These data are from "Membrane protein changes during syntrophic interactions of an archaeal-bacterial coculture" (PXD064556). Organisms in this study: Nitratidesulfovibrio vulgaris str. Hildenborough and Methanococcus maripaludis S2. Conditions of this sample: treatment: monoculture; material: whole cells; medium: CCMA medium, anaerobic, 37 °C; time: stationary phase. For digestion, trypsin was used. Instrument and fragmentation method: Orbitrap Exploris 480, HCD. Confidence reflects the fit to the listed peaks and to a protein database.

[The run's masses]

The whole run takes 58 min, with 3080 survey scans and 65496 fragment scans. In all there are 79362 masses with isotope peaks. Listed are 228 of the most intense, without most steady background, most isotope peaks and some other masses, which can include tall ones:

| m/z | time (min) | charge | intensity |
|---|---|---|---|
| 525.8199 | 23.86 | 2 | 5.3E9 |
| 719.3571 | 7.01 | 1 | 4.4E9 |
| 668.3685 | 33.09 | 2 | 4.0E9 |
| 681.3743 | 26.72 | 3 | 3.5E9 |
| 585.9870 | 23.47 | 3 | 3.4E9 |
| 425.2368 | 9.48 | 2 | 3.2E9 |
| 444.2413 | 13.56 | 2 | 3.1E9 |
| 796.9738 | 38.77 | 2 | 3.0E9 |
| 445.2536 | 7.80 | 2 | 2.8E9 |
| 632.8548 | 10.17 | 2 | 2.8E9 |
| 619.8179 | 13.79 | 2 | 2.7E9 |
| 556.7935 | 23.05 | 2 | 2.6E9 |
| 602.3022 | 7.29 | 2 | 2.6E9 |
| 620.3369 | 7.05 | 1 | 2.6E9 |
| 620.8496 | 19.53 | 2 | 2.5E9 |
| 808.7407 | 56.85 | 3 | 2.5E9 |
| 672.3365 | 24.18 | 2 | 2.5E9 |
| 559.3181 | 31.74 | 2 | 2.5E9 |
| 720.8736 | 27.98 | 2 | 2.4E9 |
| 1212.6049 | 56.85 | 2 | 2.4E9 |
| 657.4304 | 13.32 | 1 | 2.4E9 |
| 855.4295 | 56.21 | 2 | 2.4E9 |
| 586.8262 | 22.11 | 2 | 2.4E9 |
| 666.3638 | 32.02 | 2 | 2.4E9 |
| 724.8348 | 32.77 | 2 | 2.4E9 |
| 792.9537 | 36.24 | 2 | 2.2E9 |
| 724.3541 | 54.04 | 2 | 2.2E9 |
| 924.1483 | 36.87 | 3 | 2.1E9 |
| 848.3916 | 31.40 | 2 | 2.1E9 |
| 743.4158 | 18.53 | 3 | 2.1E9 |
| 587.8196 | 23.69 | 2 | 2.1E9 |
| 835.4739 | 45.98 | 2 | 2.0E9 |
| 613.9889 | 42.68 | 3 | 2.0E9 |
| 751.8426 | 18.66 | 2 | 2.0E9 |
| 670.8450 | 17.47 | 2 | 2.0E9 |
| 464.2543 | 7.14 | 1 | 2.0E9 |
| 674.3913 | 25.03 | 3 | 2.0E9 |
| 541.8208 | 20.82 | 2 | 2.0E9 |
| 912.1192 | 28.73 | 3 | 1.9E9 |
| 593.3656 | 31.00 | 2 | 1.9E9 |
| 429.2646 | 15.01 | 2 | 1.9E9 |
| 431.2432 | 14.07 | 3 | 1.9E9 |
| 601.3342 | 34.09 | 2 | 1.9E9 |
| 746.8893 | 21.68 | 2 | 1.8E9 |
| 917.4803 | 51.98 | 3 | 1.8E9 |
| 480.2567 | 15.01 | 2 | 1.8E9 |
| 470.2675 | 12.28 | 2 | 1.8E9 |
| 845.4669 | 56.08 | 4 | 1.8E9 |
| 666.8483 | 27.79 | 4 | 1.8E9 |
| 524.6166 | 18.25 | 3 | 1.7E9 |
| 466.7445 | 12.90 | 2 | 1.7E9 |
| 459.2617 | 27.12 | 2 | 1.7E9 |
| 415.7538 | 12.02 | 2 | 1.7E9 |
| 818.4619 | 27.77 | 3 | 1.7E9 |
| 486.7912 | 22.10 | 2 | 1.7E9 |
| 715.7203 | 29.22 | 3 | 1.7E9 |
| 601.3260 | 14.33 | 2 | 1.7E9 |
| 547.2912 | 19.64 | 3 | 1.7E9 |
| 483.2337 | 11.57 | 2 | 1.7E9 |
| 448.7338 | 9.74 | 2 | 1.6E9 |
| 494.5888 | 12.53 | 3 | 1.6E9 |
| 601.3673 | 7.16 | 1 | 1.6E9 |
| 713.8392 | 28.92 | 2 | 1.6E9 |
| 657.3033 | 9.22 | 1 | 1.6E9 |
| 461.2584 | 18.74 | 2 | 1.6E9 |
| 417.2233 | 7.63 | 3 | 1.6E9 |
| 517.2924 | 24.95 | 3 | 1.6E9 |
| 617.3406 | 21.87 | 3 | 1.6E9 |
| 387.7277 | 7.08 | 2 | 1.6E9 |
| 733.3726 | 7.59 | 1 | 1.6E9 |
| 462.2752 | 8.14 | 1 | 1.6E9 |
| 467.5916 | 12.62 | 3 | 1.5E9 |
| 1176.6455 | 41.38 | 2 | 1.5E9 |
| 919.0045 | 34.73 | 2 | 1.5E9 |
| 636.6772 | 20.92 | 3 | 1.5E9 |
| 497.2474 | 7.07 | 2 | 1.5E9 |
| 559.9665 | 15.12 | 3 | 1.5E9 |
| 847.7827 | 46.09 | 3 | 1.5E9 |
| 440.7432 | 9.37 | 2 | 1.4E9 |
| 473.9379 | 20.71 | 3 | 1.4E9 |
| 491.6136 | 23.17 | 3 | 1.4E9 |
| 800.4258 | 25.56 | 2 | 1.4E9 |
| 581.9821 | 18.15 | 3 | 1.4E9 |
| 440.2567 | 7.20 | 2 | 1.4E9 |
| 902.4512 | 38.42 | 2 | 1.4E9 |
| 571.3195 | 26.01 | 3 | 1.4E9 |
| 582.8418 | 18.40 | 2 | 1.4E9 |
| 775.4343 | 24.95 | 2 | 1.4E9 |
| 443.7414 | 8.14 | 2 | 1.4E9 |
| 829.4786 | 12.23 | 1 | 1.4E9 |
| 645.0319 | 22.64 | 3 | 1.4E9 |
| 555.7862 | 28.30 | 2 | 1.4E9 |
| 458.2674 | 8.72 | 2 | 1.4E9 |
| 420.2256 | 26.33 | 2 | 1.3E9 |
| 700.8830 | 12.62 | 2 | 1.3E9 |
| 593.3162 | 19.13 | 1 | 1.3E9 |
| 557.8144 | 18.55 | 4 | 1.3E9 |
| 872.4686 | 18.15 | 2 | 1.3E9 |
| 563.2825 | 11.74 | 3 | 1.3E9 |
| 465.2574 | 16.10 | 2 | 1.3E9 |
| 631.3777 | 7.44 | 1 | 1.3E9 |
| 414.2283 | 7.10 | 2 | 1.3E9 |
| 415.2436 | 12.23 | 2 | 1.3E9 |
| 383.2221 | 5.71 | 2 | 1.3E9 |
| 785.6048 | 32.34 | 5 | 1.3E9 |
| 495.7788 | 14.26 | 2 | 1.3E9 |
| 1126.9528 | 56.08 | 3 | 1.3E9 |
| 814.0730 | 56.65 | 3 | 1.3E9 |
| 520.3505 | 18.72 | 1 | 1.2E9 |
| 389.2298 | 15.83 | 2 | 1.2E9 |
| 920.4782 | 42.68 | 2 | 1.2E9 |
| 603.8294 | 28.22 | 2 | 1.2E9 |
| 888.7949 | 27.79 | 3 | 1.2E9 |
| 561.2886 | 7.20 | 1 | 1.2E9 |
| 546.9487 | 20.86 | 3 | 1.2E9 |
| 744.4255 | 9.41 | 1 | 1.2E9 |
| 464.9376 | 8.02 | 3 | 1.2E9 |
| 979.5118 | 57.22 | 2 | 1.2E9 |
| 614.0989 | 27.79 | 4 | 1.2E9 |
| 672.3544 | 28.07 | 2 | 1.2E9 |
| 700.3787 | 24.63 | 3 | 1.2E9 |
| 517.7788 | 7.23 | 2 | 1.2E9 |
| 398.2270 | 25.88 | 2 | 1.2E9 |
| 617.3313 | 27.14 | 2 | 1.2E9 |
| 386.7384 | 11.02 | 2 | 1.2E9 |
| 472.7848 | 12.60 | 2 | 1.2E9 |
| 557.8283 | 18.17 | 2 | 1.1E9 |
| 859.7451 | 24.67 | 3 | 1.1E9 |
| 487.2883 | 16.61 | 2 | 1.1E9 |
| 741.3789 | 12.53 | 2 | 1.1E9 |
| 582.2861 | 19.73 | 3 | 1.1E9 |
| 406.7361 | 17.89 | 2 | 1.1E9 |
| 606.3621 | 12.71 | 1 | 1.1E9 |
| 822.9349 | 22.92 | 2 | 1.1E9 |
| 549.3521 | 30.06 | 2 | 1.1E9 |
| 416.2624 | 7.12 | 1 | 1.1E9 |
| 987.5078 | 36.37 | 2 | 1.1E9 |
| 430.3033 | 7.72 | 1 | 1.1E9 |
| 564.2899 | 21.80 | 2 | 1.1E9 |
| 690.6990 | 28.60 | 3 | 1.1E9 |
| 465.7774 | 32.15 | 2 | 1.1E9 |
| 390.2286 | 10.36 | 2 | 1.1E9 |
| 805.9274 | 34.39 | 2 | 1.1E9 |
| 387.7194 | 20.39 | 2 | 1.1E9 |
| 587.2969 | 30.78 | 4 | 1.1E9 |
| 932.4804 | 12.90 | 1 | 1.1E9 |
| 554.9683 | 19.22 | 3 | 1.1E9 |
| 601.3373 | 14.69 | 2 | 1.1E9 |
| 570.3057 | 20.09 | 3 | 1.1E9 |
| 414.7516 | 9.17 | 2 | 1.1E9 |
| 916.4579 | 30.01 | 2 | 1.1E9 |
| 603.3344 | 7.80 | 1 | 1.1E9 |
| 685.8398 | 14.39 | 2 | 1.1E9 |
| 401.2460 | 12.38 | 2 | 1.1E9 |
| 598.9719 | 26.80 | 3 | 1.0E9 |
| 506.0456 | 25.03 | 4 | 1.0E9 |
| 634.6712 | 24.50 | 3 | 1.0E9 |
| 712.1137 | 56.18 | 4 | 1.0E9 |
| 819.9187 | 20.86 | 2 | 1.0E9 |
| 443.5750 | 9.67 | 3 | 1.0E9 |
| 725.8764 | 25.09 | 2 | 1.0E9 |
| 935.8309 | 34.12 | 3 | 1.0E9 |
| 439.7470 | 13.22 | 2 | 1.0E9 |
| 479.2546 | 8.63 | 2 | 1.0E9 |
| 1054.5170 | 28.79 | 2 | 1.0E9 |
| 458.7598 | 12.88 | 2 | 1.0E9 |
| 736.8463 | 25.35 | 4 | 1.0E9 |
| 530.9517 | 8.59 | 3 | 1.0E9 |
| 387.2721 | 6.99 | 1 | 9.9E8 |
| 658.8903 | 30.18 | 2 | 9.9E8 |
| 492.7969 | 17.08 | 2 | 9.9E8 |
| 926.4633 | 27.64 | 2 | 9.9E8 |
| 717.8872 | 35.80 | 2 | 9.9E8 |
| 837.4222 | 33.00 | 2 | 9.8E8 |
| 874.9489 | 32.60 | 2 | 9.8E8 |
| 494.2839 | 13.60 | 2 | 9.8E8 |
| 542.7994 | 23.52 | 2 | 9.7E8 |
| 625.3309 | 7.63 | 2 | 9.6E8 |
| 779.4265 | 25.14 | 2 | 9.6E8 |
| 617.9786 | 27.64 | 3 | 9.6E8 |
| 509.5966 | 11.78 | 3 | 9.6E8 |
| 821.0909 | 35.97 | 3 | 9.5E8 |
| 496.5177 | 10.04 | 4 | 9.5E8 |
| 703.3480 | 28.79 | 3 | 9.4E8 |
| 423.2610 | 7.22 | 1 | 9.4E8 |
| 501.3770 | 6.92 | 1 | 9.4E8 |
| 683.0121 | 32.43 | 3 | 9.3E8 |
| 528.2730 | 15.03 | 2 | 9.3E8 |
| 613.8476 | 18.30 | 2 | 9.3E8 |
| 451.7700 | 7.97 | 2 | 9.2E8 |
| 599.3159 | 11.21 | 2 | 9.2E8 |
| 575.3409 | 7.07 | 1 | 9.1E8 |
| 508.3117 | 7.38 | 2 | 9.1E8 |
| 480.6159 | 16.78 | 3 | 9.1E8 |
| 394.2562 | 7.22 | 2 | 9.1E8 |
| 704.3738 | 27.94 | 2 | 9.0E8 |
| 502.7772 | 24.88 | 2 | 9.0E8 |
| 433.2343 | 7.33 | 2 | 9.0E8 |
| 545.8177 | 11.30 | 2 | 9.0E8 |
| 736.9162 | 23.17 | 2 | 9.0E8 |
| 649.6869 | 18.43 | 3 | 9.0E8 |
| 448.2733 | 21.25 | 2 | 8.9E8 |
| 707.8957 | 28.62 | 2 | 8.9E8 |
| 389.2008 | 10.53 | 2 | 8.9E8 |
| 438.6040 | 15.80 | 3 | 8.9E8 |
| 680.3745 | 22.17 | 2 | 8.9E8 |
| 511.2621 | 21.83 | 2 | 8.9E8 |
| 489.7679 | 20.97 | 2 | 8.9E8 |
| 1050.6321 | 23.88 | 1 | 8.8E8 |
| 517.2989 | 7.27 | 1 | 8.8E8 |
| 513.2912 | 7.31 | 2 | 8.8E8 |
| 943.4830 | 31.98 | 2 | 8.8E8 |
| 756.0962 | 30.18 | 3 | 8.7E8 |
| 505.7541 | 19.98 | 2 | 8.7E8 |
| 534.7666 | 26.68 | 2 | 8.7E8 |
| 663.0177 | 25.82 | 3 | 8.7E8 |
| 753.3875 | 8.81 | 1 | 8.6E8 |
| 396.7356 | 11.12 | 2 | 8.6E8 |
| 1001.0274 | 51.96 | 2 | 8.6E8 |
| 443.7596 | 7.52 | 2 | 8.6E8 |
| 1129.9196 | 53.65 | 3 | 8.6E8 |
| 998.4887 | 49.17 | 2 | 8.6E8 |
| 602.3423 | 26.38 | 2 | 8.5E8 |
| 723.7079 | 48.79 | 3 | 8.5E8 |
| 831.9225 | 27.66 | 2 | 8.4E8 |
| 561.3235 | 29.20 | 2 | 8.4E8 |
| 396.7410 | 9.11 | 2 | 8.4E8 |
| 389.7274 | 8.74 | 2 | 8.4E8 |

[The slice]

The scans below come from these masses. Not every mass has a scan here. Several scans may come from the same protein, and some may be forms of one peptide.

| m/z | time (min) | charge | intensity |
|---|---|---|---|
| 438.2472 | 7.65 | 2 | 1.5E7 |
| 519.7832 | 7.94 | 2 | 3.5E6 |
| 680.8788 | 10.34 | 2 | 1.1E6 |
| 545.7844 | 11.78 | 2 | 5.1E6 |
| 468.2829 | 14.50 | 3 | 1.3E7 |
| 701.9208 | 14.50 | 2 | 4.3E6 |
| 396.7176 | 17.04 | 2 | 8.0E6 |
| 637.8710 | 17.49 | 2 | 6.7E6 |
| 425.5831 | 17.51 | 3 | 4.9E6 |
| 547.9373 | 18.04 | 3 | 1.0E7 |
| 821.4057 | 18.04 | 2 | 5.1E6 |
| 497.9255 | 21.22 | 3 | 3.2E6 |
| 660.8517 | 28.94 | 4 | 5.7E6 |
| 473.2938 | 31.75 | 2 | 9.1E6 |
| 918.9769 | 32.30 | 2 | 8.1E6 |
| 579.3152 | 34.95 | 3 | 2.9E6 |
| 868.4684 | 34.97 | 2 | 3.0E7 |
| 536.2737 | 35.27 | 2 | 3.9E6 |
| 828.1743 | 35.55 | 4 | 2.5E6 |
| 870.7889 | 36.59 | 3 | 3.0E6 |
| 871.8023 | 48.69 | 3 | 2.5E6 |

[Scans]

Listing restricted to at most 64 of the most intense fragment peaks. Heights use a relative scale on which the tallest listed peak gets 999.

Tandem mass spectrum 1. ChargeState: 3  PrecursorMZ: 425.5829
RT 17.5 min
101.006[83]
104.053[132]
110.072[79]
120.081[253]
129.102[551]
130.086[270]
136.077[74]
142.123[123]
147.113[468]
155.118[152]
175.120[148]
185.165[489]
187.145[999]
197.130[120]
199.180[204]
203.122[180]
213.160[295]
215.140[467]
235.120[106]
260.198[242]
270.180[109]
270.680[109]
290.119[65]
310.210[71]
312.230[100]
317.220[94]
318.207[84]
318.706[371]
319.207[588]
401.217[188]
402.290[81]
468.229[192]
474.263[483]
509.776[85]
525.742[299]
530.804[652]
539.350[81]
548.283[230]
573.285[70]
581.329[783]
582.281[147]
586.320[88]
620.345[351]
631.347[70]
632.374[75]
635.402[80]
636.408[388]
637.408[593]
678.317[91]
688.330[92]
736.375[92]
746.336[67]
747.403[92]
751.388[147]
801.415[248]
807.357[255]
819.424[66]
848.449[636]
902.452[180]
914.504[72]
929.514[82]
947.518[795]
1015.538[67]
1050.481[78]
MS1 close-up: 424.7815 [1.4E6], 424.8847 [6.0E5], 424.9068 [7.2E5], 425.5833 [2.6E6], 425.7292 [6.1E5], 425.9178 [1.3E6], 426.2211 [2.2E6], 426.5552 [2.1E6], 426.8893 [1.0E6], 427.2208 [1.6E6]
Fragment assignments:
m/z 187.145: a2
m/z 947.518: y8
m/z 581.329: y10 2+
m/z 530.804: y9 2+
m/z 848.449: y7
m/z 129.102: y1-H2O
m/z 185.165: IV-CO internal
m/z 474.263: y8 2+
m/z 147.113: y1
m/z 215.140: b2
m/z 213.160: IV internal
m/z 130.086: y1-NH3
m/z 260.198: y2
m/z 197.130: b2-H2O
m/z 747.403: y6
m/z 929.514: y8-H2O
m/z 632.374: y5
m/z 310.210: b3-H2O
m/z 1015.538: b9
Likeliest peptide: ITIVTDRSELK
Match probability: 0.99
Other contenders: none
Protein: Thioredoxin reductase (trxB, Q6LYN1)
Looks chimeric with: LIDKEDMDGLK/3 at m/z 426.22, with y3 317.220, y6 678.317, y7 807.357, y9 1050.481

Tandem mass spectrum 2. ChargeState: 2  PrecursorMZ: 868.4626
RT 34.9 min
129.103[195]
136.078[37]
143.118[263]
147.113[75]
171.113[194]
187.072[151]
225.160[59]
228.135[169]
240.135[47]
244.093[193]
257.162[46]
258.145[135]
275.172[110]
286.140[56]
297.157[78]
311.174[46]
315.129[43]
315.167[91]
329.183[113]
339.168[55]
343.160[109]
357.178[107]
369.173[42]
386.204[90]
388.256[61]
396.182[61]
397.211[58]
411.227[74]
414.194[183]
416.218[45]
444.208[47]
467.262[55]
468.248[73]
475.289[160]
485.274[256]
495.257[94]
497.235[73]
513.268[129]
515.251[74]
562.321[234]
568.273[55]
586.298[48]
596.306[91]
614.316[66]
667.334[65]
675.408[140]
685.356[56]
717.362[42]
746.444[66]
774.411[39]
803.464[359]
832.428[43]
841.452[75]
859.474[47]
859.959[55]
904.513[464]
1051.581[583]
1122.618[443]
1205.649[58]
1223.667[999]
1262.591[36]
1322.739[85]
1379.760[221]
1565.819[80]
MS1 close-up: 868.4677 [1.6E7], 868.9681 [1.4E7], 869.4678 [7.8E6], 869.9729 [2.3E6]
Fragment assignments:
m/z 1223.667: y12
m/z 1051.581: y10
m/z 904.513: y9
m/z 1122.618: y11
m/z 803.464: y8
m/z 143.118: a2
m/z 485.274: a6
m/z 562.321: y5
m/z 1379.760: y14
m/z 129.103: y1-H2O
m/z 171.113: b2
m/z 244.093: GEG internal
m/z 228.135: b3
m/z 475.289: y4
m/z 187.072: GE internal
m/z 675.408: y6
m/z 258.145: y2-NH3
m/z 513.268: b6
m/z 329.183: a4
m/z 275.172: y2
m/z 343.160: VGEG internal
m/z 357.178: b4
m/z 495.257: b6-H2O
m/z 596.306: b7-H2O
m/z 1322.739: y13
m/z 1565.819: y16
m/z 147.113: y1
m/z 614.316: b7
m/z 746.444: y7
m/z 388.256: y3
m/z 1205.649: y12-H2O
m/z 685.356: b8
m/z 286.140: VGE internal
m/z 859.959: p-NH3 2+
m/z 339.168: b4-H2O
m/z 257.162: y2-H2O
m/z 416.218: SSIQ internal
m/z 832.428: b9
m/z 774.411: y16-H2O 2+
Likeliest peptide: AVGEGVTAFTGALSSIQK
Match probability: 0.90
Other contenders: none
Protein: Thioredoxin reductase (trxB, Q6LYN1)

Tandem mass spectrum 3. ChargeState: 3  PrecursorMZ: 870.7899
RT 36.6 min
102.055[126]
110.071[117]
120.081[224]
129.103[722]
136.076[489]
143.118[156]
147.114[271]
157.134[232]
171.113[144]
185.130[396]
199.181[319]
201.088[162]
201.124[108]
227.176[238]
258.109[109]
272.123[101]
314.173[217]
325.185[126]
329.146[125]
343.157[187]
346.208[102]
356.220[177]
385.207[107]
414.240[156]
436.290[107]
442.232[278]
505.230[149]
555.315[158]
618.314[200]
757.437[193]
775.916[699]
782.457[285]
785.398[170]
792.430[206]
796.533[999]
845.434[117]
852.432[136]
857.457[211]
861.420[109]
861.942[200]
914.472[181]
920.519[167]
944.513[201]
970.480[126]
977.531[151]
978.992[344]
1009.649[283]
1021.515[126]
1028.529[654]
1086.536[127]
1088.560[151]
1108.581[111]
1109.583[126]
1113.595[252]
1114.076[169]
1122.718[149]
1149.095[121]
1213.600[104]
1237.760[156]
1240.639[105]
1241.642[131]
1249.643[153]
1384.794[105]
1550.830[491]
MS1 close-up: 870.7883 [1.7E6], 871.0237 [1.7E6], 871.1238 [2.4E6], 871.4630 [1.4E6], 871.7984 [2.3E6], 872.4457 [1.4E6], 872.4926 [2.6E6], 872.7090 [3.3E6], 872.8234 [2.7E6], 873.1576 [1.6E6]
Fragment assignments:
m/z 129.103: y1-H2O
m/z 775.916: y14 2+
m/z 1028.529: y18 2+
m/z 1550.830: y14
m/z 136.076: imm. Y
m/z 185.130: b2
m/z 978.992: y17 2+
m/z 442.232: b5
m/z 147.114: y1
m/z 1113.595: y20 2+
m/z 157.134: a2
m/z 120.081: imm. F
m/z 314.173: b3
m/z 857.457: y15 2+
m/z 792.430: y7
m/z 914.472: y16 2+
m/z 920.519: y8
m/z 201.088: AE internal
m/z 555.315: b6
m/z 143.118: GI-CO internal
m/z 414.240: a5
m/z 171.113: GI internal
m/z 102.055: imm. E
m/z 970.480: y17-NH3 2+
m/z 329.146: AEAG internal
m/z 1149.095: y21 2+
m/z 258.109: EAG internal
m/z 201.124: SI internal
m/z 385.207: b4
m/z 1240.639: y23-NH3 2+
m/z 346.208: y3
m/z 272.123: AEA internal
Likeliest peptide: IAEAGIVENYPGFESIKGFELAQK
Match probability: 0.99
Other contenders: none
Protein: Thioredoxin reductase (trxB, Q6LYN1)

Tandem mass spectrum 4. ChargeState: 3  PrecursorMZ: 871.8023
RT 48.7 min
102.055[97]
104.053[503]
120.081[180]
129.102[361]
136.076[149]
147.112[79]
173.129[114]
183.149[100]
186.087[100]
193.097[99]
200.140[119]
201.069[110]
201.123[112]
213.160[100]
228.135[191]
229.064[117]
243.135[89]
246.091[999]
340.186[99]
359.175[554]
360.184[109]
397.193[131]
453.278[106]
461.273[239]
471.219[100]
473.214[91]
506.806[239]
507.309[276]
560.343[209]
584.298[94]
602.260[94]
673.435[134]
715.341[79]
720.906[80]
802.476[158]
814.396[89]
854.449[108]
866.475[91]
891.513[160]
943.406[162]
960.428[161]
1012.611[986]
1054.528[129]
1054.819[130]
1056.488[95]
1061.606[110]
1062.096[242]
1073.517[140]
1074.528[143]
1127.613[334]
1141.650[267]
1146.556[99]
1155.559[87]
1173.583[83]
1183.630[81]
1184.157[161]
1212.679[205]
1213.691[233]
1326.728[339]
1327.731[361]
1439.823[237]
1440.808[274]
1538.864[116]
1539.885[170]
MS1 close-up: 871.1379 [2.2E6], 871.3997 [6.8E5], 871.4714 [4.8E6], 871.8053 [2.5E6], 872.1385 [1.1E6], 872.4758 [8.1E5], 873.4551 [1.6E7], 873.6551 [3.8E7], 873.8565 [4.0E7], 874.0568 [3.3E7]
Fragment assignments:
m/z 246.091: b2
m/z 1012.611: y9
m/z 359.175: b3
m/z 104.053: imm. M
m/z 129.102: y1-H2O
m/z 1327.731: y12
m/z 1127.613: y20 2+
m/z 507.309: y9 2+ M+1
m/z 1440.808: y13
m/z 1141.650: y10
m/z 1062.096: y19 2+
m/z 461.273: y4
m/z 506.806: y9 2+
m/z 1213.691: y11 M+1
m/z 560.343: y5
m/z 1212.679: y11
m/z 228.135: NL internal
m/z 1539.885: y14
m/z 943.406: b8-NH3
m/z 1184.157: y21 2+
m/z 960.428: b8
m/z 891.513: y16 2+
m/z 802.476: y7
m/z 1074.528: b9 M+1
m/z 1073.517: b9
m/z 673.435: y6
m/z 200.140: NL-CO internal
m/z 229.064: b2-NH3
m/z 213.160: IV internal
m/z 471.219: NNLE internal
m/z 340.186: EPI internal
m/z 102.055: imm. E
m/z 1056.488: b9-NH3
m/z 243.135: LE internal
m/z 1155.559: b10-NH3
m/z 720.906: y13 2+
m/z 147.112: y1
Likeliest peptide: MNLMNNLEIVLN(deam)AEPIEIVGKEK selected as M+1
Match probability: 0.90
Other contenders: none
Protein: Thioredoxin reductase (trxB, Q6LYN1)

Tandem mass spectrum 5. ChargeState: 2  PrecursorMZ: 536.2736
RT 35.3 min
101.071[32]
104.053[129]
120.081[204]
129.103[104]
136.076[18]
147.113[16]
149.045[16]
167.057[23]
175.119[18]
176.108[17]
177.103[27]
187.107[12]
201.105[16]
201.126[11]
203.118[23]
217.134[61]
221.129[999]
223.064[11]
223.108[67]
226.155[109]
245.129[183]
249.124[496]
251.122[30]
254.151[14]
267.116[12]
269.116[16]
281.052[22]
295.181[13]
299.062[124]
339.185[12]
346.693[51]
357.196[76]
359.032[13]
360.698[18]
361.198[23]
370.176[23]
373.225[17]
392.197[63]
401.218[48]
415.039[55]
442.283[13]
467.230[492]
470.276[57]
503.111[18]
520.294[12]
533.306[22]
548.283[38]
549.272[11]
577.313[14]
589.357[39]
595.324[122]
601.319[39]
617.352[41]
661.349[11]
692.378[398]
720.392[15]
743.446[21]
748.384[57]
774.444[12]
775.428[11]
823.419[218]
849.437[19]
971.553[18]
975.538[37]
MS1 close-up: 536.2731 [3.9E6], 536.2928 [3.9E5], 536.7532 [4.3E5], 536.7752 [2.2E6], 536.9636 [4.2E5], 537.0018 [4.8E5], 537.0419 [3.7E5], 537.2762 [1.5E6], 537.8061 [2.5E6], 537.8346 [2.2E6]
Fragment assignments: no assignments
Likeliest peptide: no peptide assigned

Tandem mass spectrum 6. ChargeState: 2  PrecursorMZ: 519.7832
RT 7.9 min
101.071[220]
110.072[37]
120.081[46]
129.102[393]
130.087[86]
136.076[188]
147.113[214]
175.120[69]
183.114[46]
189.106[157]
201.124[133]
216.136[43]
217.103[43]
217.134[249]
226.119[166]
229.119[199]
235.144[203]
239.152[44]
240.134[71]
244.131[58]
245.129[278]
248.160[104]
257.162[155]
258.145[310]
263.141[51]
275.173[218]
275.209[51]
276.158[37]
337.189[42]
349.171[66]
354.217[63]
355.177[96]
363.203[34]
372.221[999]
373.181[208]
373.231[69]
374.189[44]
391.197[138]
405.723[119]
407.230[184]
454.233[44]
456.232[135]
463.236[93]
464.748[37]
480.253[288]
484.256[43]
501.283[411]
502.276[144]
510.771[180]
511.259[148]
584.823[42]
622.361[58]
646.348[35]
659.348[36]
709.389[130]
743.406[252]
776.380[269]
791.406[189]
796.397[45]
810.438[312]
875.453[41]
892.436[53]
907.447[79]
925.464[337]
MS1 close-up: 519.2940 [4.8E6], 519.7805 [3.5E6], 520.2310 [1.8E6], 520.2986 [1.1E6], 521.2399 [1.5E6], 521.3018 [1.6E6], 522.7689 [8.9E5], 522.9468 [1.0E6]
Fragment assignments:
m/z 129.102: y1-H2O
m/z 925.464: y8
m/z 810.438: y7
m/z 147.113: y1
m/z 229.119: b2
m/z 136.076: imm. Y
m/z 407.230: y3
m/z 510.771: p-H2O 2+
m/z 201.124: a2
m/z 709.389: y6
m/z 405.723: y7 2+
m/z 463.236: y8 2+
m/z 130.087: y1-NH3
m/z 907.447: y8-H2O
m/z 622.361: y5
m/z 892.436: b8
m/z 454.233: y8-H2O 2+
Likeliest peptide: IDTSSKPYK
Match probability: 0.90
Other contenders: none
Protein: Thioredoxin reductase (trxB, Q6LYN1)

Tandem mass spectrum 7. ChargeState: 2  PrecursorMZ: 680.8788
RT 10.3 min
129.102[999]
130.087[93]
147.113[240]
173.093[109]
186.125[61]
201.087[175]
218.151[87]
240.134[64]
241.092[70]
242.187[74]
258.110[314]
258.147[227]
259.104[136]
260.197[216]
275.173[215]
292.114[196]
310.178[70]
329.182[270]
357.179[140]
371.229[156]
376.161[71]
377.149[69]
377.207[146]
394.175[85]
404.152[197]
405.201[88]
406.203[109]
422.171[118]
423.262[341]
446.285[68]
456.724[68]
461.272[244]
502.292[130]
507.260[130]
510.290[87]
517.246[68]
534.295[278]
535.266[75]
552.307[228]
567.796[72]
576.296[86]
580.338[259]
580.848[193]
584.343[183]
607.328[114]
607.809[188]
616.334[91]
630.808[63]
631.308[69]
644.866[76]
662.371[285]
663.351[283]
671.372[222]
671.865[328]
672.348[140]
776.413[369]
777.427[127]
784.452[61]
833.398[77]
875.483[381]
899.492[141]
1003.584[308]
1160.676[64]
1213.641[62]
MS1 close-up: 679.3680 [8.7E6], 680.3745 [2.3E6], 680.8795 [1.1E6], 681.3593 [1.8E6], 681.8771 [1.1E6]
Fragment assignments:
m/z 129.102: y1-H2O
m/z 875.483: y8
m/z 776.413: y7
m/z 671.865: p-NH3 2+
m/z 258.110: b3
m/z 1003.584: y9
m/z 534.295: b11-NH3 2+
m/z 329.182: a4
m/z 580.338: y11 2+
m/z 461.272: y4
m/z 147.113: y1
m/z 258.147: y2-H2O
m/z 671.372: b7
m/z 584.343: b6
m/z 201.087: b2
m/z 899.492: b9
m/z 357.179: b4
m/z 672.348: y6-NH3
m/z 502.292: y9 2+
m/z 607.328: b12 2+
m/z 173.093: a2
m/z 130.087: y1-NH3
m/z 576.296: y5
m/z 644.866: y12 2+
m/z 1213.641: b12
m/z 784.452: b8
m/z 186.125: GK internal
Likeliest peptide: AEGVKVSIDGKEK selected as M+1
Match probability: 0.99
Other contenders: none
Protein: Thioredoxin reductase (trxB, Q6LYN1)

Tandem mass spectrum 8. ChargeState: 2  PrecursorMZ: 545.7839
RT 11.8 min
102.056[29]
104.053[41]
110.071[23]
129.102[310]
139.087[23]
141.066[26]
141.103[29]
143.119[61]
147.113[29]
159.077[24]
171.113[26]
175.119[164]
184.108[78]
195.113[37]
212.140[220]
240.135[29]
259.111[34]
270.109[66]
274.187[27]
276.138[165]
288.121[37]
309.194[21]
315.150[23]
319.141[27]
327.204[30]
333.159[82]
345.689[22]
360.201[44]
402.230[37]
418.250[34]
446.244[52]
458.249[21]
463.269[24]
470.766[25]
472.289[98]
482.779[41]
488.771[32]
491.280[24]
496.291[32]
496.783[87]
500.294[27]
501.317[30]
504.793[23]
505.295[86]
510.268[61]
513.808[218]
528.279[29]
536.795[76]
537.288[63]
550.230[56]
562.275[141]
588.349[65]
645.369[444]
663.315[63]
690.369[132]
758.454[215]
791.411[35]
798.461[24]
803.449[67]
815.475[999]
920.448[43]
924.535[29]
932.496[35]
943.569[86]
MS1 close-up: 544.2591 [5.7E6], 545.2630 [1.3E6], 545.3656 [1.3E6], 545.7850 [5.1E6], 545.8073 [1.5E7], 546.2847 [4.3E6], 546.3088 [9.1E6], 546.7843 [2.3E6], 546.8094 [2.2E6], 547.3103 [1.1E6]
Fragment assignments:
m/z 175.119: y1
m/z 663.315: y5
m/z 143.119: a2
m/z 510.268: y8 2+
m/z 550.230: y4
m/z 920.448: y7
m/z 104.053: imm. M
m/z 791.411: y6
m/z 102.056: imm. E
m/z 171.113: b2
Likeliest peptide: AVEKIMEDR
Match probability: 0.90
Other contenders: none
Protein: Thioredoxin reductase (trxB, Q6LYN1)
Looks chimeric with: M(ox)KGLGSNIVR/2 at m/z 545.81, with y2 274.187, b2 276.138, b3 333.159, b4 446.244, y4 501.317, y5 588.349, y6 645.369, y7 758.454, y8 815.475, y9 943.569

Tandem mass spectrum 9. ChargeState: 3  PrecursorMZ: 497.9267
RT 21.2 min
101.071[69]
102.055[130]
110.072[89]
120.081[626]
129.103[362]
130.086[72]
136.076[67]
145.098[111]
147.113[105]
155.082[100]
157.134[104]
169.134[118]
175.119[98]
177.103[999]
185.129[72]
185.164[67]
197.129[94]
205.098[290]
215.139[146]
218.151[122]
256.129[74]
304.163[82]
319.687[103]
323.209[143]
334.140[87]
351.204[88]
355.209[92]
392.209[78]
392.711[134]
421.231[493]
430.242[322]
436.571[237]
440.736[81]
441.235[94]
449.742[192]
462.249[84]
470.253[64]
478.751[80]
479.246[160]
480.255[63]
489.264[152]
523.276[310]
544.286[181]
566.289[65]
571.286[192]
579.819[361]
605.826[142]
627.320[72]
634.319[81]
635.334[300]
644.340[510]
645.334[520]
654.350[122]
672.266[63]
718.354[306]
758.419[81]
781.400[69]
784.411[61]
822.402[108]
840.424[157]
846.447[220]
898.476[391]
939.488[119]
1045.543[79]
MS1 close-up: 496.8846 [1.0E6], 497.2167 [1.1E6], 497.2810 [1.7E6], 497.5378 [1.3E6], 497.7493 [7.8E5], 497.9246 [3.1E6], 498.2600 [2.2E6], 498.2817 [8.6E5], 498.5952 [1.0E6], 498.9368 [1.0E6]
Fragment assignments:
m/z 177.103: a2
m/z 120.081: imm. F
m/z 644.340: y11 2+
m/z 129.103: y1-H2O
m/z 579.819: y10 2+
m/z 523.276: y9 2+
m/z 718.354: y6
m/z 635.334: y11-H2O 2+
m/z 205.098: b2
m/z 846.447: y7
m/z 571.286: y5
m/z 479.246: y8-NH3 2+
m/z 102.055: imm. E
m/z 218.151: y2
m/z 147.113: y1
m/z 157.134: LA-CO internal
m/z 355.209: y3
m/z 110.072: imm. H
m/z 334.140: b3
m/z 478.751: y8-H2O 2+
m/z 1045.543: y9
m/z 185.129: LA internal
m/z 130.086: y1-NH3
m/z 101.071: imm. Q
Likeliest peptide: GFELAQKFSEHAK
Match probability: 0.99
Other contenders: none
Protein: Thioredoxin reductase (trxB, Q6LYN1)

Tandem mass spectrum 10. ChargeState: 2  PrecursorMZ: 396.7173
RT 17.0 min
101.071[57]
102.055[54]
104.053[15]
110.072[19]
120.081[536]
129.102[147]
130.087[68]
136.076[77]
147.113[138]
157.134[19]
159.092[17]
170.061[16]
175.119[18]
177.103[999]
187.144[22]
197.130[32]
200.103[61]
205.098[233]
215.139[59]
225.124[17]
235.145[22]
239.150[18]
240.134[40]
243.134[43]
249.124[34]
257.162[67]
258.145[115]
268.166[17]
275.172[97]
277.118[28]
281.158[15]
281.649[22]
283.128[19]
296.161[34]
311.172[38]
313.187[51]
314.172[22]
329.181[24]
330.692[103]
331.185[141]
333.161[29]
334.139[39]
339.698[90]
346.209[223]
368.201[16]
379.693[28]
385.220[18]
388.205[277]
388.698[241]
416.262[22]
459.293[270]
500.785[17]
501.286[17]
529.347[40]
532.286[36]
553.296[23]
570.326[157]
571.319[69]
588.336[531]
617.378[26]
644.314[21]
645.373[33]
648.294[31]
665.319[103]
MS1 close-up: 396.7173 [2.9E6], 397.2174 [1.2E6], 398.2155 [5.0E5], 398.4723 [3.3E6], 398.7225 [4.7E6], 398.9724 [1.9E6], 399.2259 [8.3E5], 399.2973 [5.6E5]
Against scan 9, this peptide measures about 699.34 Da lighter. The peaks in common include that scan's b2, b3 and y1. Shifted by that mass: scan 9's y9 to 346.209 (y3 here).
Fragment assignments:
m/z 177.103: a2
m/z 120.081: imm. F
m/z 588.336: y5
m/z 388.205: p-NH3 2+
m/z 459.293: y4
m/z 205.098: b2
m/z 346.209: y3
m/z 570.326: y5-H2O
m/z 129.102: y1-H2O
m/z 147.113: y1
m/z 258.145: y2-NH3
m/z 275.172: y2
m/z 130.087: y1-NH3
m/z 257.162: y2-H2O
m/z 200.103: AQ internal
m/z 215.139: EL-CO internal
m/z 101.071: imm. Q
m/z 102.055: imm. E
m/z 313.187: LAQ internal
m/z 243.134: EL internal
m/z 334.139: b3
m/z 249.124: FE-CO internal
m/z 296.161: ELA-H2O internal
m/z 277.118: FE internal
m/z 329.181: y3-NH3
m/z 314.172: ELA internal
m/z 225.124: EL-H2O internal
Likeliest peptide: GFELAQK
Match probability: 0.99
Other contenders: none
Protein: Thioredoxin reductase (trxB, Q6LYN1)

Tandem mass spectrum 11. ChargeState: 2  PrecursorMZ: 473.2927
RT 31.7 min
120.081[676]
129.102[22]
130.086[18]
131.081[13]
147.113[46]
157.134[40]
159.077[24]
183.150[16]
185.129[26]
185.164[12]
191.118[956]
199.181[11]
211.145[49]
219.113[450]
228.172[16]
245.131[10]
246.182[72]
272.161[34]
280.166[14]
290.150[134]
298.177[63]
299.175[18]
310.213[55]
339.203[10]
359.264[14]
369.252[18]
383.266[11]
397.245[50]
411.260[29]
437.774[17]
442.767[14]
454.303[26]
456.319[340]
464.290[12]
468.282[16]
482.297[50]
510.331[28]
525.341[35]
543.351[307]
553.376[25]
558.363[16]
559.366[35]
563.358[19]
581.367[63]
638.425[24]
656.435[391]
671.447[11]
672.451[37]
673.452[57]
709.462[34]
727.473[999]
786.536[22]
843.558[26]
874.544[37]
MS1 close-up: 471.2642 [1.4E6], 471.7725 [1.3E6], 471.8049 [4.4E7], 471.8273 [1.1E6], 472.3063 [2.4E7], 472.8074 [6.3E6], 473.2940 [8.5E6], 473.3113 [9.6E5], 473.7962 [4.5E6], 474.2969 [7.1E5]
Fragment assignments:
m/z 656.435: b6
m/z 456.319: b4
m/z 290.150: y2
m/z 638.425: b6-H2O
m/z 464.290: p-H2O 2+
Likeliest peptide: KITIVTDR
Match probability: 0.60
Other contenders: other [0.40]
Protein: Thioredoxin reductase (trxB, Q6LYN1), if the peptide is right

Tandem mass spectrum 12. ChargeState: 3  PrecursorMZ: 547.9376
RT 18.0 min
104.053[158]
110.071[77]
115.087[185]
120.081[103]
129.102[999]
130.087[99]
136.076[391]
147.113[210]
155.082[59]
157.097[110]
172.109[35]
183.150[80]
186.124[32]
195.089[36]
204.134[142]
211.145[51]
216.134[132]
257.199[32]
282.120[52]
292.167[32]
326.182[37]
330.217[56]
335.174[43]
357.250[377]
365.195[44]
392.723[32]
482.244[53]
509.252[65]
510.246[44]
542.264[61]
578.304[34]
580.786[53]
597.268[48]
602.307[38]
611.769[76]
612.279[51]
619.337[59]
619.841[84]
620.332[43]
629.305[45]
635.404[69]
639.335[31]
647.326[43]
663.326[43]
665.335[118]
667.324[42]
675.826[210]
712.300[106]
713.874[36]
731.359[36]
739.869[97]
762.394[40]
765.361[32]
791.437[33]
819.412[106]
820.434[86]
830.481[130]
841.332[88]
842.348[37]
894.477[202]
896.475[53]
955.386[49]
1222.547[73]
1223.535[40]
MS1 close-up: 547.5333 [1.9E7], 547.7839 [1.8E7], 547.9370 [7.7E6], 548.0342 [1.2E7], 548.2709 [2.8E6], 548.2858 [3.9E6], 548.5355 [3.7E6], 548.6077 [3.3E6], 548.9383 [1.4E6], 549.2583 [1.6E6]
Fragment assignments:
m/z 129.102: y1-H2O
m/z 136.076: imm. Y
m/z 147.113: y1
m/z 675.826: y12 2+
m/z 104.053: imm. M
m/z 204.134: y2
m/z 712.300: y6
m/z 120.081: imm. F
m/z 130.087: y1-NH3
m/z 739.869: y13 2+
m/z 841.332: y7
m/z 611.769: y11 2+
m/z 1222.547: y11
m/z 542.264: p-NH3 3+
m/z 482.244: y4
m/z 580.786: b10 2+
m/z 955.386: y8
m/z 597.268: y5
m/z 335.174: y3
m/z 731.359: y13-NH3 2+
m/z 186.124: y2-H2O
m/z 392.723: b7-NH3 2+
m/z 292.167: b2
Likeliest peptide: YKKPGLNEDDFMGK
Match probability: 0.99
Other contenders: none
Protein: Thioredoxin reductase (trxB, Q6LYN1)

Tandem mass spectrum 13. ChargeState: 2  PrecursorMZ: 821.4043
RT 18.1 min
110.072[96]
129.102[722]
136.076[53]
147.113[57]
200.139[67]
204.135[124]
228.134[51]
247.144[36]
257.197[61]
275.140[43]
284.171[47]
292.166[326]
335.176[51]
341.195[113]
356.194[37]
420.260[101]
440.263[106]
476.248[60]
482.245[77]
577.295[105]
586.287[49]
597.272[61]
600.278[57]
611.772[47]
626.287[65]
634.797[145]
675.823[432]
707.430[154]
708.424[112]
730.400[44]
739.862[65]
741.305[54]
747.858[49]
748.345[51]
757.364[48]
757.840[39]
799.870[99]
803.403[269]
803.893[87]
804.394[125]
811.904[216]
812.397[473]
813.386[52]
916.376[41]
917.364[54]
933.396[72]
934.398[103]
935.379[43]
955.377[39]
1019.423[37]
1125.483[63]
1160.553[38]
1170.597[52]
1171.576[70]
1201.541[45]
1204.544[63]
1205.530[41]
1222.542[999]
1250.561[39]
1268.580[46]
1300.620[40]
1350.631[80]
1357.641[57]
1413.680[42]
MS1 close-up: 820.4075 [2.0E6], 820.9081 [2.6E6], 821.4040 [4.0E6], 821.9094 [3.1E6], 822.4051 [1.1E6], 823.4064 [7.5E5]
The same neutral mass as scan 12, at another charge and at about the same time. Shared peaks include that scan's y3, y4, y5, y8, y11, y11 2+, y12 2+ and y13 2+.
Fragment assignments:
m/z 1222.542: y11
m/z 129.102: y1-H2O
m/z 812.397: p-H2O 2+
m/z 675.823: y12 2+
m/z 292.166: b2
m/z 204.135: y2
m/z 420.260: b3
m/z 1350.631: y12
m/z 482.245: y4
m/z 200.139: LN-CO internal
m/z 739.862: y13 2+
m/z 1204.544: y11-H2O
m/z 1125.483: y10
m/z 257.197: KK internal
m/z 597.272: y5
m/z 147.113: y1
m/z 136.076: imm. Y
m/z 748.345: b13 2+
m/z 228.134: LN internal
m/z 335.176: y3
m/z 611.772: y11 2+
m/z 275.140: b2-NH3
m/z 1205.530: y11-NH3
m/z 955.377: y8
m/z 1160.553: b10
Likeliest peptide: YKKPGLNEDDFMGK
Match probability: 0.99
Other contenders: none
Protein: Thioredoxin reductase (trxB, Q6LYN1)

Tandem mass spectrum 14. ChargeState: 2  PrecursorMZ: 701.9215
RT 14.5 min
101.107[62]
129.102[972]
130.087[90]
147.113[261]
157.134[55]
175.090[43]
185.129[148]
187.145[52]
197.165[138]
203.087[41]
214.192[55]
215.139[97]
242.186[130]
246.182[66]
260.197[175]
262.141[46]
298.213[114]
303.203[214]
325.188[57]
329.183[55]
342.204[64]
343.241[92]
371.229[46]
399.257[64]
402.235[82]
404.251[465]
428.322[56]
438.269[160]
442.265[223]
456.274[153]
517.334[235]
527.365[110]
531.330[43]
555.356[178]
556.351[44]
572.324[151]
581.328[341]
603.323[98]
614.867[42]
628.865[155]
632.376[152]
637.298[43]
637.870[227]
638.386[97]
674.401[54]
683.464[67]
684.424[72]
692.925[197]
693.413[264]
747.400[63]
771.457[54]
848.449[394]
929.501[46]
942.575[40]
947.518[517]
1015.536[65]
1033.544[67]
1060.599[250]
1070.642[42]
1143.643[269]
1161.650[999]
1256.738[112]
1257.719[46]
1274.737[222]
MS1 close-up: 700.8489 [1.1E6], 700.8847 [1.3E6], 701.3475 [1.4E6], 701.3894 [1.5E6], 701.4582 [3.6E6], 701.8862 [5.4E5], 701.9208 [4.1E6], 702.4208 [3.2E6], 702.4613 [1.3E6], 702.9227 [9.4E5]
Compared with scan 1, this peptide measures about 128.10 Da heavier. Recurring here: that scan's y1, y2, y5, y6, y7, y8 and y10 2+. Shifted by that mass: that scan's b9 to 1143.643 (b10 here).
Fragment assignments:
m/z 1161.650: y10
m/z 129.102: y1-H2O
m/z 947.518: y8
m/z 848.449: y7
m/z 581.328: y10 2+
m/z 1143.643: b10
m/z 147.113: y1
m/z 1060.599: y9
m/z 637.870: y11 2+
m/z 1274.737: y11
m/z 260.197: y2
m/z 628.865: b11 2+
m/z 632.376: y5
m/z 572.324: b10 2+
m/z 242.186: b2
m/z 215.139: IT internal
m/z 130.087: y1-NH3
m/z 747.400: y6
m/z 101.107: a1
m/z 214.192: a2
m/z 771.457: b7
m/z 187.145: IT-CO internal
m/z 929.501: y8-H2O
m/z 371.229: y3-H2O
Likeliest peptide: KITIVTDRSELK
Match probability: 0.99
Other contenders: none
Protein: Thioredoxin reductase (trxB, Q6LYN1)

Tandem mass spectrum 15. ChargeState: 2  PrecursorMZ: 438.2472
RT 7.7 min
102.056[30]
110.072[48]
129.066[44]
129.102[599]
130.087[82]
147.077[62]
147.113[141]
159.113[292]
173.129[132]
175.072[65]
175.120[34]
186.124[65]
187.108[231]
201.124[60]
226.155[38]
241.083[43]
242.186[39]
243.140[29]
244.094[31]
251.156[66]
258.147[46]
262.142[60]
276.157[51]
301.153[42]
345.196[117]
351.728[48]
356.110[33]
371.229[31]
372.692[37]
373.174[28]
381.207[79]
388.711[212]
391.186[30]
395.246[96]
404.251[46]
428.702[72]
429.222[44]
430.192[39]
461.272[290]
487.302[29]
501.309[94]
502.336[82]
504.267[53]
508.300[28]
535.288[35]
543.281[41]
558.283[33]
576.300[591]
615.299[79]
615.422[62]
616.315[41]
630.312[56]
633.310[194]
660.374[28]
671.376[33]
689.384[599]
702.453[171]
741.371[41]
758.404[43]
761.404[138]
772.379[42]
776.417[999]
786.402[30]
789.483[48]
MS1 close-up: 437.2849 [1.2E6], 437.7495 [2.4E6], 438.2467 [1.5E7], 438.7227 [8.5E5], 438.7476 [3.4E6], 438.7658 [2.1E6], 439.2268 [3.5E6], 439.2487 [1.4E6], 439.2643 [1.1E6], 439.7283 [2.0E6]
Fragment assignments:
m/z 776.417: y7
m/z 129.102: y1-H2O
m/z 689.384: y6
m/z 576.300: y5
m/z 159.113: a2
m/z 461.272: y4
m/z 187.108: b2
m/z 388.711: y7 2+
m/z 147.113: y1
m/z 173.129: SI-CO internal
m/z 345.196: y6 2+
m/z 130.087: y1-NH3
m/z 186.124: GK internal
m/z 201.124: SI internal
m/z 276.157: y2
m/z 404.251: y3
m/z 258.147: y2-H2O
m/z 758.404: y7-H2O
m/z 301.153: DGK internal
m/z 430.192: DGKE internal
m/z 671.376: y6-H2O
m/z 102.056: imm. E
m/z 373.174: SIDG internal
Likeliest peptide: VSIDGKEK
Match probability: 0.99
Other contenders: none
Protein: Thioredoxin reductase (trxB, Q6LYN1)
Looks chimeric with: SSSINKLK/2 at m/z 438.76, with b2 175.072, y4 502.336, y5 615.422, y6 702.453, y7 789.483

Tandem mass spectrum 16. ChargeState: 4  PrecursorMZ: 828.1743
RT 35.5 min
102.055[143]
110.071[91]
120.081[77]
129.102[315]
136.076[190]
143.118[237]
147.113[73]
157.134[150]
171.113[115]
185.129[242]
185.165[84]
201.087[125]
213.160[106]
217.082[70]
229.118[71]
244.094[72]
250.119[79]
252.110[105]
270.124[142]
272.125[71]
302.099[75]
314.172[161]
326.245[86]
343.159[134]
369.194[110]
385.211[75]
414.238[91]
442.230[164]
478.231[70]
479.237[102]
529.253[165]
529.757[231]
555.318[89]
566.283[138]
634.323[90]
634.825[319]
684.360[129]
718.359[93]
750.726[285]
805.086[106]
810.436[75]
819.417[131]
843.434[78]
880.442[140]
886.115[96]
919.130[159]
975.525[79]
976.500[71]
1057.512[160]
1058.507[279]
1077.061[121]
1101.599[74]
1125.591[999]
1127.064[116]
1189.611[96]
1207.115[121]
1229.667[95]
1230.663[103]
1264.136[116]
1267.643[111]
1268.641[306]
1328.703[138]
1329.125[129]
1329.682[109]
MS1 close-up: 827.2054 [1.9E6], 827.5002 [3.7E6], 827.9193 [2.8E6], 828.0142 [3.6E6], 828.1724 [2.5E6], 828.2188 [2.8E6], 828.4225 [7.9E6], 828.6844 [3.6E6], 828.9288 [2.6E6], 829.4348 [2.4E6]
Compared with scan 3, this peptide measures about 699.32 Da heavier. The peaks in common include that scan's b2, b3, b4, b5, b6 and y1. Moved by the same mass, divided by the ion's charge: that scan's y14 2+ to 1125.591 (y20 2+ here), y15 2+ to 1207.115 (y21 2+ here), y16 2+ to 1264.136 (y22 2+ here).
Fragment assignments:
m/z 1125.591: y20 2+
m/z 129.102: y1-H2O
m/z 750.726: y20 3+
m/z 185.129: b2
m/z 143.118: GI-CO internal
m/z 136.076: imm. Y
m/z 442.230: b5
m/z 314.172: b3
m/z 919.130: y24 3+
m/z 157.134: a2
m/z 102.055: imm. E
m/z 880.442: b9-NH3
m/z 201.087: AE internal
m/z 1077.061: y19 2+
m/z 1207.115: y21 2+
m/z 1264.136: y22 2+
m/z 171.113: GI internal
m/z 805.086: y21 3+
m/z 213.160: IV internal
m/z 479.237: y8-NH3 2+
m/z 886.115: y23 3+
m/z 718.359: y6
m/z 110.071: imm. H
m/z 414.238: a5
m/z 555.318: b6
m/z 185.165: IV-CO internal
m/z 120.081: imm. F
m/z 385.211: b4
m/z 810.436: y14 2+
m/z 147.113: y1
m/z 244.094: EN internal
m/z 229.118: VE internal
m/z 272.125: AEA internal
m/z 217.082: ES internal
Likeliest peptide: IAEAGIVENYPGFESIKGFELAQKFSEHAK
Match probability: 0.90
Other contenders: none
Protein: Thioredoxin reductase (trxB, Q6LYN1)

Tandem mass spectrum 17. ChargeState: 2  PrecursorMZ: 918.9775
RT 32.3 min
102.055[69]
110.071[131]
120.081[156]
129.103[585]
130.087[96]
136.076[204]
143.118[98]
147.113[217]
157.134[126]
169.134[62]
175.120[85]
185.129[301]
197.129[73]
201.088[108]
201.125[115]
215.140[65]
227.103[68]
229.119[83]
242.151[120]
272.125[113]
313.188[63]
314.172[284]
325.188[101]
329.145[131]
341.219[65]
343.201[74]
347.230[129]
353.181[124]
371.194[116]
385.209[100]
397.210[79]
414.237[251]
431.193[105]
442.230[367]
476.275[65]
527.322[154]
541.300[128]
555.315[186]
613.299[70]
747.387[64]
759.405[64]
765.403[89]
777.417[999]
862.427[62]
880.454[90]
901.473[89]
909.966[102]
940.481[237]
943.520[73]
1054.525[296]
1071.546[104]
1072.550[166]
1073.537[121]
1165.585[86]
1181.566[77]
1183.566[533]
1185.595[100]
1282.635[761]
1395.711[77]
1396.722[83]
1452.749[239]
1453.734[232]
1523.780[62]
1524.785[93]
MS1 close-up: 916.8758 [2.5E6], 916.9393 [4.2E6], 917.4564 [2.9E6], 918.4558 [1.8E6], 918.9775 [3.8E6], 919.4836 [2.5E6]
Compared with scan 3, this peptide measures about 773.41 Da lighter. Recurring here: scan 3's b2, b3, b4, b5, b6 and y1. Moved by the same mass: that scan's y14 to 777.417 (y7 here).
Fragment assignments:
m/z 777.417: y7
m/z 1282.635: y11
m/z 129.103: y1-H2O
m/z 1183.566: y10
m/z 442.230: b5
m/z 185.129: b2
m/z 1054.525: y9
m/z 314.172: b3
m/z 414.237: a5
m/z 1452.749: y13
m/z 940.481: y8
m/z 147.113: y1
m/z 136.076: imm. Y
m/z 555.315: b6
m/z 120.081: imm. F
m/z 527.322: a6
m/z 329.145: AEAG internal
m/z 347.230: y3
m/z 157.134: a2
m/z 242.151: AGI internal
m/z 371.194: EAGI internal
m/z 201.125: SI internal
m/z 272.125: AEA internal
m/z 201.088: AE internal
m/z 431.193: PGFE internal
m/z 909.966: p-H2O 2+
m/z 385.209: b4
m/z 130.087: y1-NH3
m/z 1524.785: y14 M+1
m/z 1396.722: y12 M+1
m/z 229.119: VE internal
m/z 1395.711: y12
m/z 102.055: imm. E
m/z 341.219: AGIV internal
m/z 476.275: y4
m/z 759.405: y7-H2O
m/z 1523.780: y14
m/z 862.427: y16 2+
Likeliest peptide: IAEAGIVENYPGFESIK
Match probability: 0.99
Other contenders: none
Protein: Thioredoxin reductase (trxB, Q6LYN1)

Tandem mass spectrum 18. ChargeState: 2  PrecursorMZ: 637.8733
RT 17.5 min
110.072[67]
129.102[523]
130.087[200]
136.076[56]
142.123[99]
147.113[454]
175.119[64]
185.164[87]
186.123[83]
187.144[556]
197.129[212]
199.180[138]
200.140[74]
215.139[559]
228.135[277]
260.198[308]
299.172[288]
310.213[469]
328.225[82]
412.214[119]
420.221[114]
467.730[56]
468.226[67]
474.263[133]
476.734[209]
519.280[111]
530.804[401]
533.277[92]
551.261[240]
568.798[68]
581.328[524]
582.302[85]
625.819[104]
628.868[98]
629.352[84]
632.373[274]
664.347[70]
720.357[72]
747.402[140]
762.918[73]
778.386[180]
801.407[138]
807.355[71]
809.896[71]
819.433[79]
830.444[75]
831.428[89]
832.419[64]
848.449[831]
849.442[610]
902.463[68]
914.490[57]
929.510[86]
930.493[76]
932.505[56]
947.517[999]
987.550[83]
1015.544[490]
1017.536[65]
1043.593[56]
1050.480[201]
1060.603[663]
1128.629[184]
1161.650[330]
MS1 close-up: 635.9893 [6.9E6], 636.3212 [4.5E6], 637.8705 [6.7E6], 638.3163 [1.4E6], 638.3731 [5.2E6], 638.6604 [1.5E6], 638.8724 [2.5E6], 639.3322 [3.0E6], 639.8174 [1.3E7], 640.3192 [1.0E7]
The same neutral mass as scan 1, in a different charge state and at about the same time. The peaks in common include that scan's y2, y5, y6, y7, y8, y8 2+, y9 2+ and y10 2+.
Fragment assignments:
m/z 947.517: y8
m/z 848.449: y7
m/z 1060.603: y9
m/z 215.139: b2
m/z 187.144: a2
m/z 581.328: y10 2+
m/z 129.102: y1-H2O
m/z 1015.544: b9
m/z 310.213: b3-H2O
m/z 147.113: y1
m/z 530.804: y9 2+
m/z 1161.650: y10
m/z 260.198: y2
m/z 632.373: y5
m/z 197.129: b2-H2O
m/z 130.087: y1-NH3
m/z 1128.629: b10
m/z 747.402: y6
m/z 474.263: y8 2+
m/z 628.868: p-H2O 2+
m/z 831.428: y7-NH3
m/z 929.510: y8-H2O
m/z 629.352: p-NH3 2+
m/z 987.550: a9
m/z 328.225: b3
m/z 930.493: y8-NH3
m/z 830.444: y7-H2O
Likeliest peptide: ITIVTDRSELK
Match probability: 0.99
Other contenders: none
Protein: Thioredoxin reductase (trxB, Q6LYN1)
Looks chimeric with: KRGHTQDEIANIMGTSR/3 at m/z 638.66, with y1 175.119, y4 420.221, y5 551.261, y6 664.347, y7 778.386

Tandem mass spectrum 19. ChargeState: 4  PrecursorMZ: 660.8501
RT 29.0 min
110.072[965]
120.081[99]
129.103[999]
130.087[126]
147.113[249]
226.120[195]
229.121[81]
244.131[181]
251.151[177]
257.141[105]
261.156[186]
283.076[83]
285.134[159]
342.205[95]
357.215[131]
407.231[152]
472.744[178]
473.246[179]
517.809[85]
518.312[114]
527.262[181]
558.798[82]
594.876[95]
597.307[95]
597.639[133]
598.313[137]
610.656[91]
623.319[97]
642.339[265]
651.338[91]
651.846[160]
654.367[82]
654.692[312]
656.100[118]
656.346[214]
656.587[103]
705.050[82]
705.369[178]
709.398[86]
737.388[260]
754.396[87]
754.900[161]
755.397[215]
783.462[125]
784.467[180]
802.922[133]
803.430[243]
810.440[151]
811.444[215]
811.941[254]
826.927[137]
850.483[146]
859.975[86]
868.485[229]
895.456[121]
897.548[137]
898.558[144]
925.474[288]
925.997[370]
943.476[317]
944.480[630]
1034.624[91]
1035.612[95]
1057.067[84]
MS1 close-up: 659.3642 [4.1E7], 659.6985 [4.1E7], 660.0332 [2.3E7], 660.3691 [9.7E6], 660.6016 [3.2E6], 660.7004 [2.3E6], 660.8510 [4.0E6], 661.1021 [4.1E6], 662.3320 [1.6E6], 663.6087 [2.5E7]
Fragment assignments:
m/z 129.103: y1-H2O
m/z 110.072: imm. H
m/z 925.474: y8
m/z 147.113: y1
m/z 811.444: y7 M+1
m/z 656.346: p-NH3 4+
m/z 527.262: b4
m/z 285.134: b2
m/z 407.231: y3
m/z 810.440: y7
m/z 850.483: b7
m/z 826.927: y14 2+
m/z 597.639: y15 3+ M+1
m/z 357.215: VEK internal
m/z 130.087: y1-NH3
m/z 895.456: y15 2+
m/z 656.100: p-H2O 4+
m/z 257.141: a2
m/z 120.081: imm. F
m/z 623.319: b10 2+
m/z 597.307: y15 3+
m/z 610.656: b15 3+
m/z 709.398: y6
m/z 1057.067: y18 2+
m/z 558.798: b9 2+
m/z 705.050: y18 3+
Likeliest peptide: HFELPIIHEEVEKIDTSSKPYK selected as M+1
Match probability: 0.99
Other contenders: none
Protein: Thioredoxin reductase (trxB, Q6LYN1)

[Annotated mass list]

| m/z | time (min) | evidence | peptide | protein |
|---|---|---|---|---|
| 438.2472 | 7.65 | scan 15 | VSIDGKEK | trxB |
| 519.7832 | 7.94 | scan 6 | IDTSSKPYK | trxB |
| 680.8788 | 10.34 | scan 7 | AEGVKVSIDGKEK selected as M+1 | trxB |
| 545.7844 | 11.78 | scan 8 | AVEKIMEDR | trxB |
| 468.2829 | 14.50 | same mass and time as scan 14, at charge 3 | KITIVTDRSELK | trxB |
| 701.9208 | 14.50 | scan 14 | KITIVTDRSELK | trxB |
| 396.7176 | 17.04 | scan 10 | GFELAQK | trxB |
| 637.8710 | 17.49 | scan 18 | ITIVTDRSELK | trxB |
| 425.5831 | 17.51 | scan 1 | ITIVTDRSELK | trxB |
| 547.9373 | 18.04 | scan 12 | YKKPGLNEDDFMGK | trxB |
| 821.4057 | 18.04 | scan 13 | YKKPGLNEDDFMGK | trxB |
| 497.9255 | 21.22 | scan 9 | GFELAQKFSEHAK | trxB |
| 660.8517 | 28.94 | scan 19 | HFELPIIHEEVEKIDTSSKPYK selected as M+1 | trxB |
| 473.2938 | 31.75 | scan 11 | KITIVTDR (uncertain) | trxB, if the peptide is right |
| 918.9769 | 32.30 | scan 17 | IAEAGIVENYPGFESIK | trxB |
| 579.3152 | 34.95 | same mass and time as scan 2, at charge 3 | AVGEGVTAFTGALSSIQK | trxB |
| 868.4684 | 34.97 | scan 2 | AVGEGVTAFTGALSSIQK | trxB |
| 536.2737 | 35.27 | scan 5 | unassigned | - |
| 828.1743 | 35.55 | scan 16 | IAEAGIVENYPGFESIKGFELAQKFSEHAK | trxB |
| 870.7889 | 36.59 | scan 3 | IAEAGIVENYPGFESIKGFELAQK | trxB |
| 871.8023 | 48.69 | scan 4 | MNLMNNLEIVLN(deam)AEPIEIVGKEK selected as M+1 | trxB |

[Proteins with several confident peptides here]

- Scans 1, 2, 3, 4, 6, 7, 8, 9, 10, 12, 13, 14, 15, 16, 17, 18 and 19: 15 peptides of Thioredoxin reductase (trxB, Q6LYN1). These scans cover residues 40-91, 112-125, 165-221 and 283-300 of its 300 residues. Scan 11 may belong here too.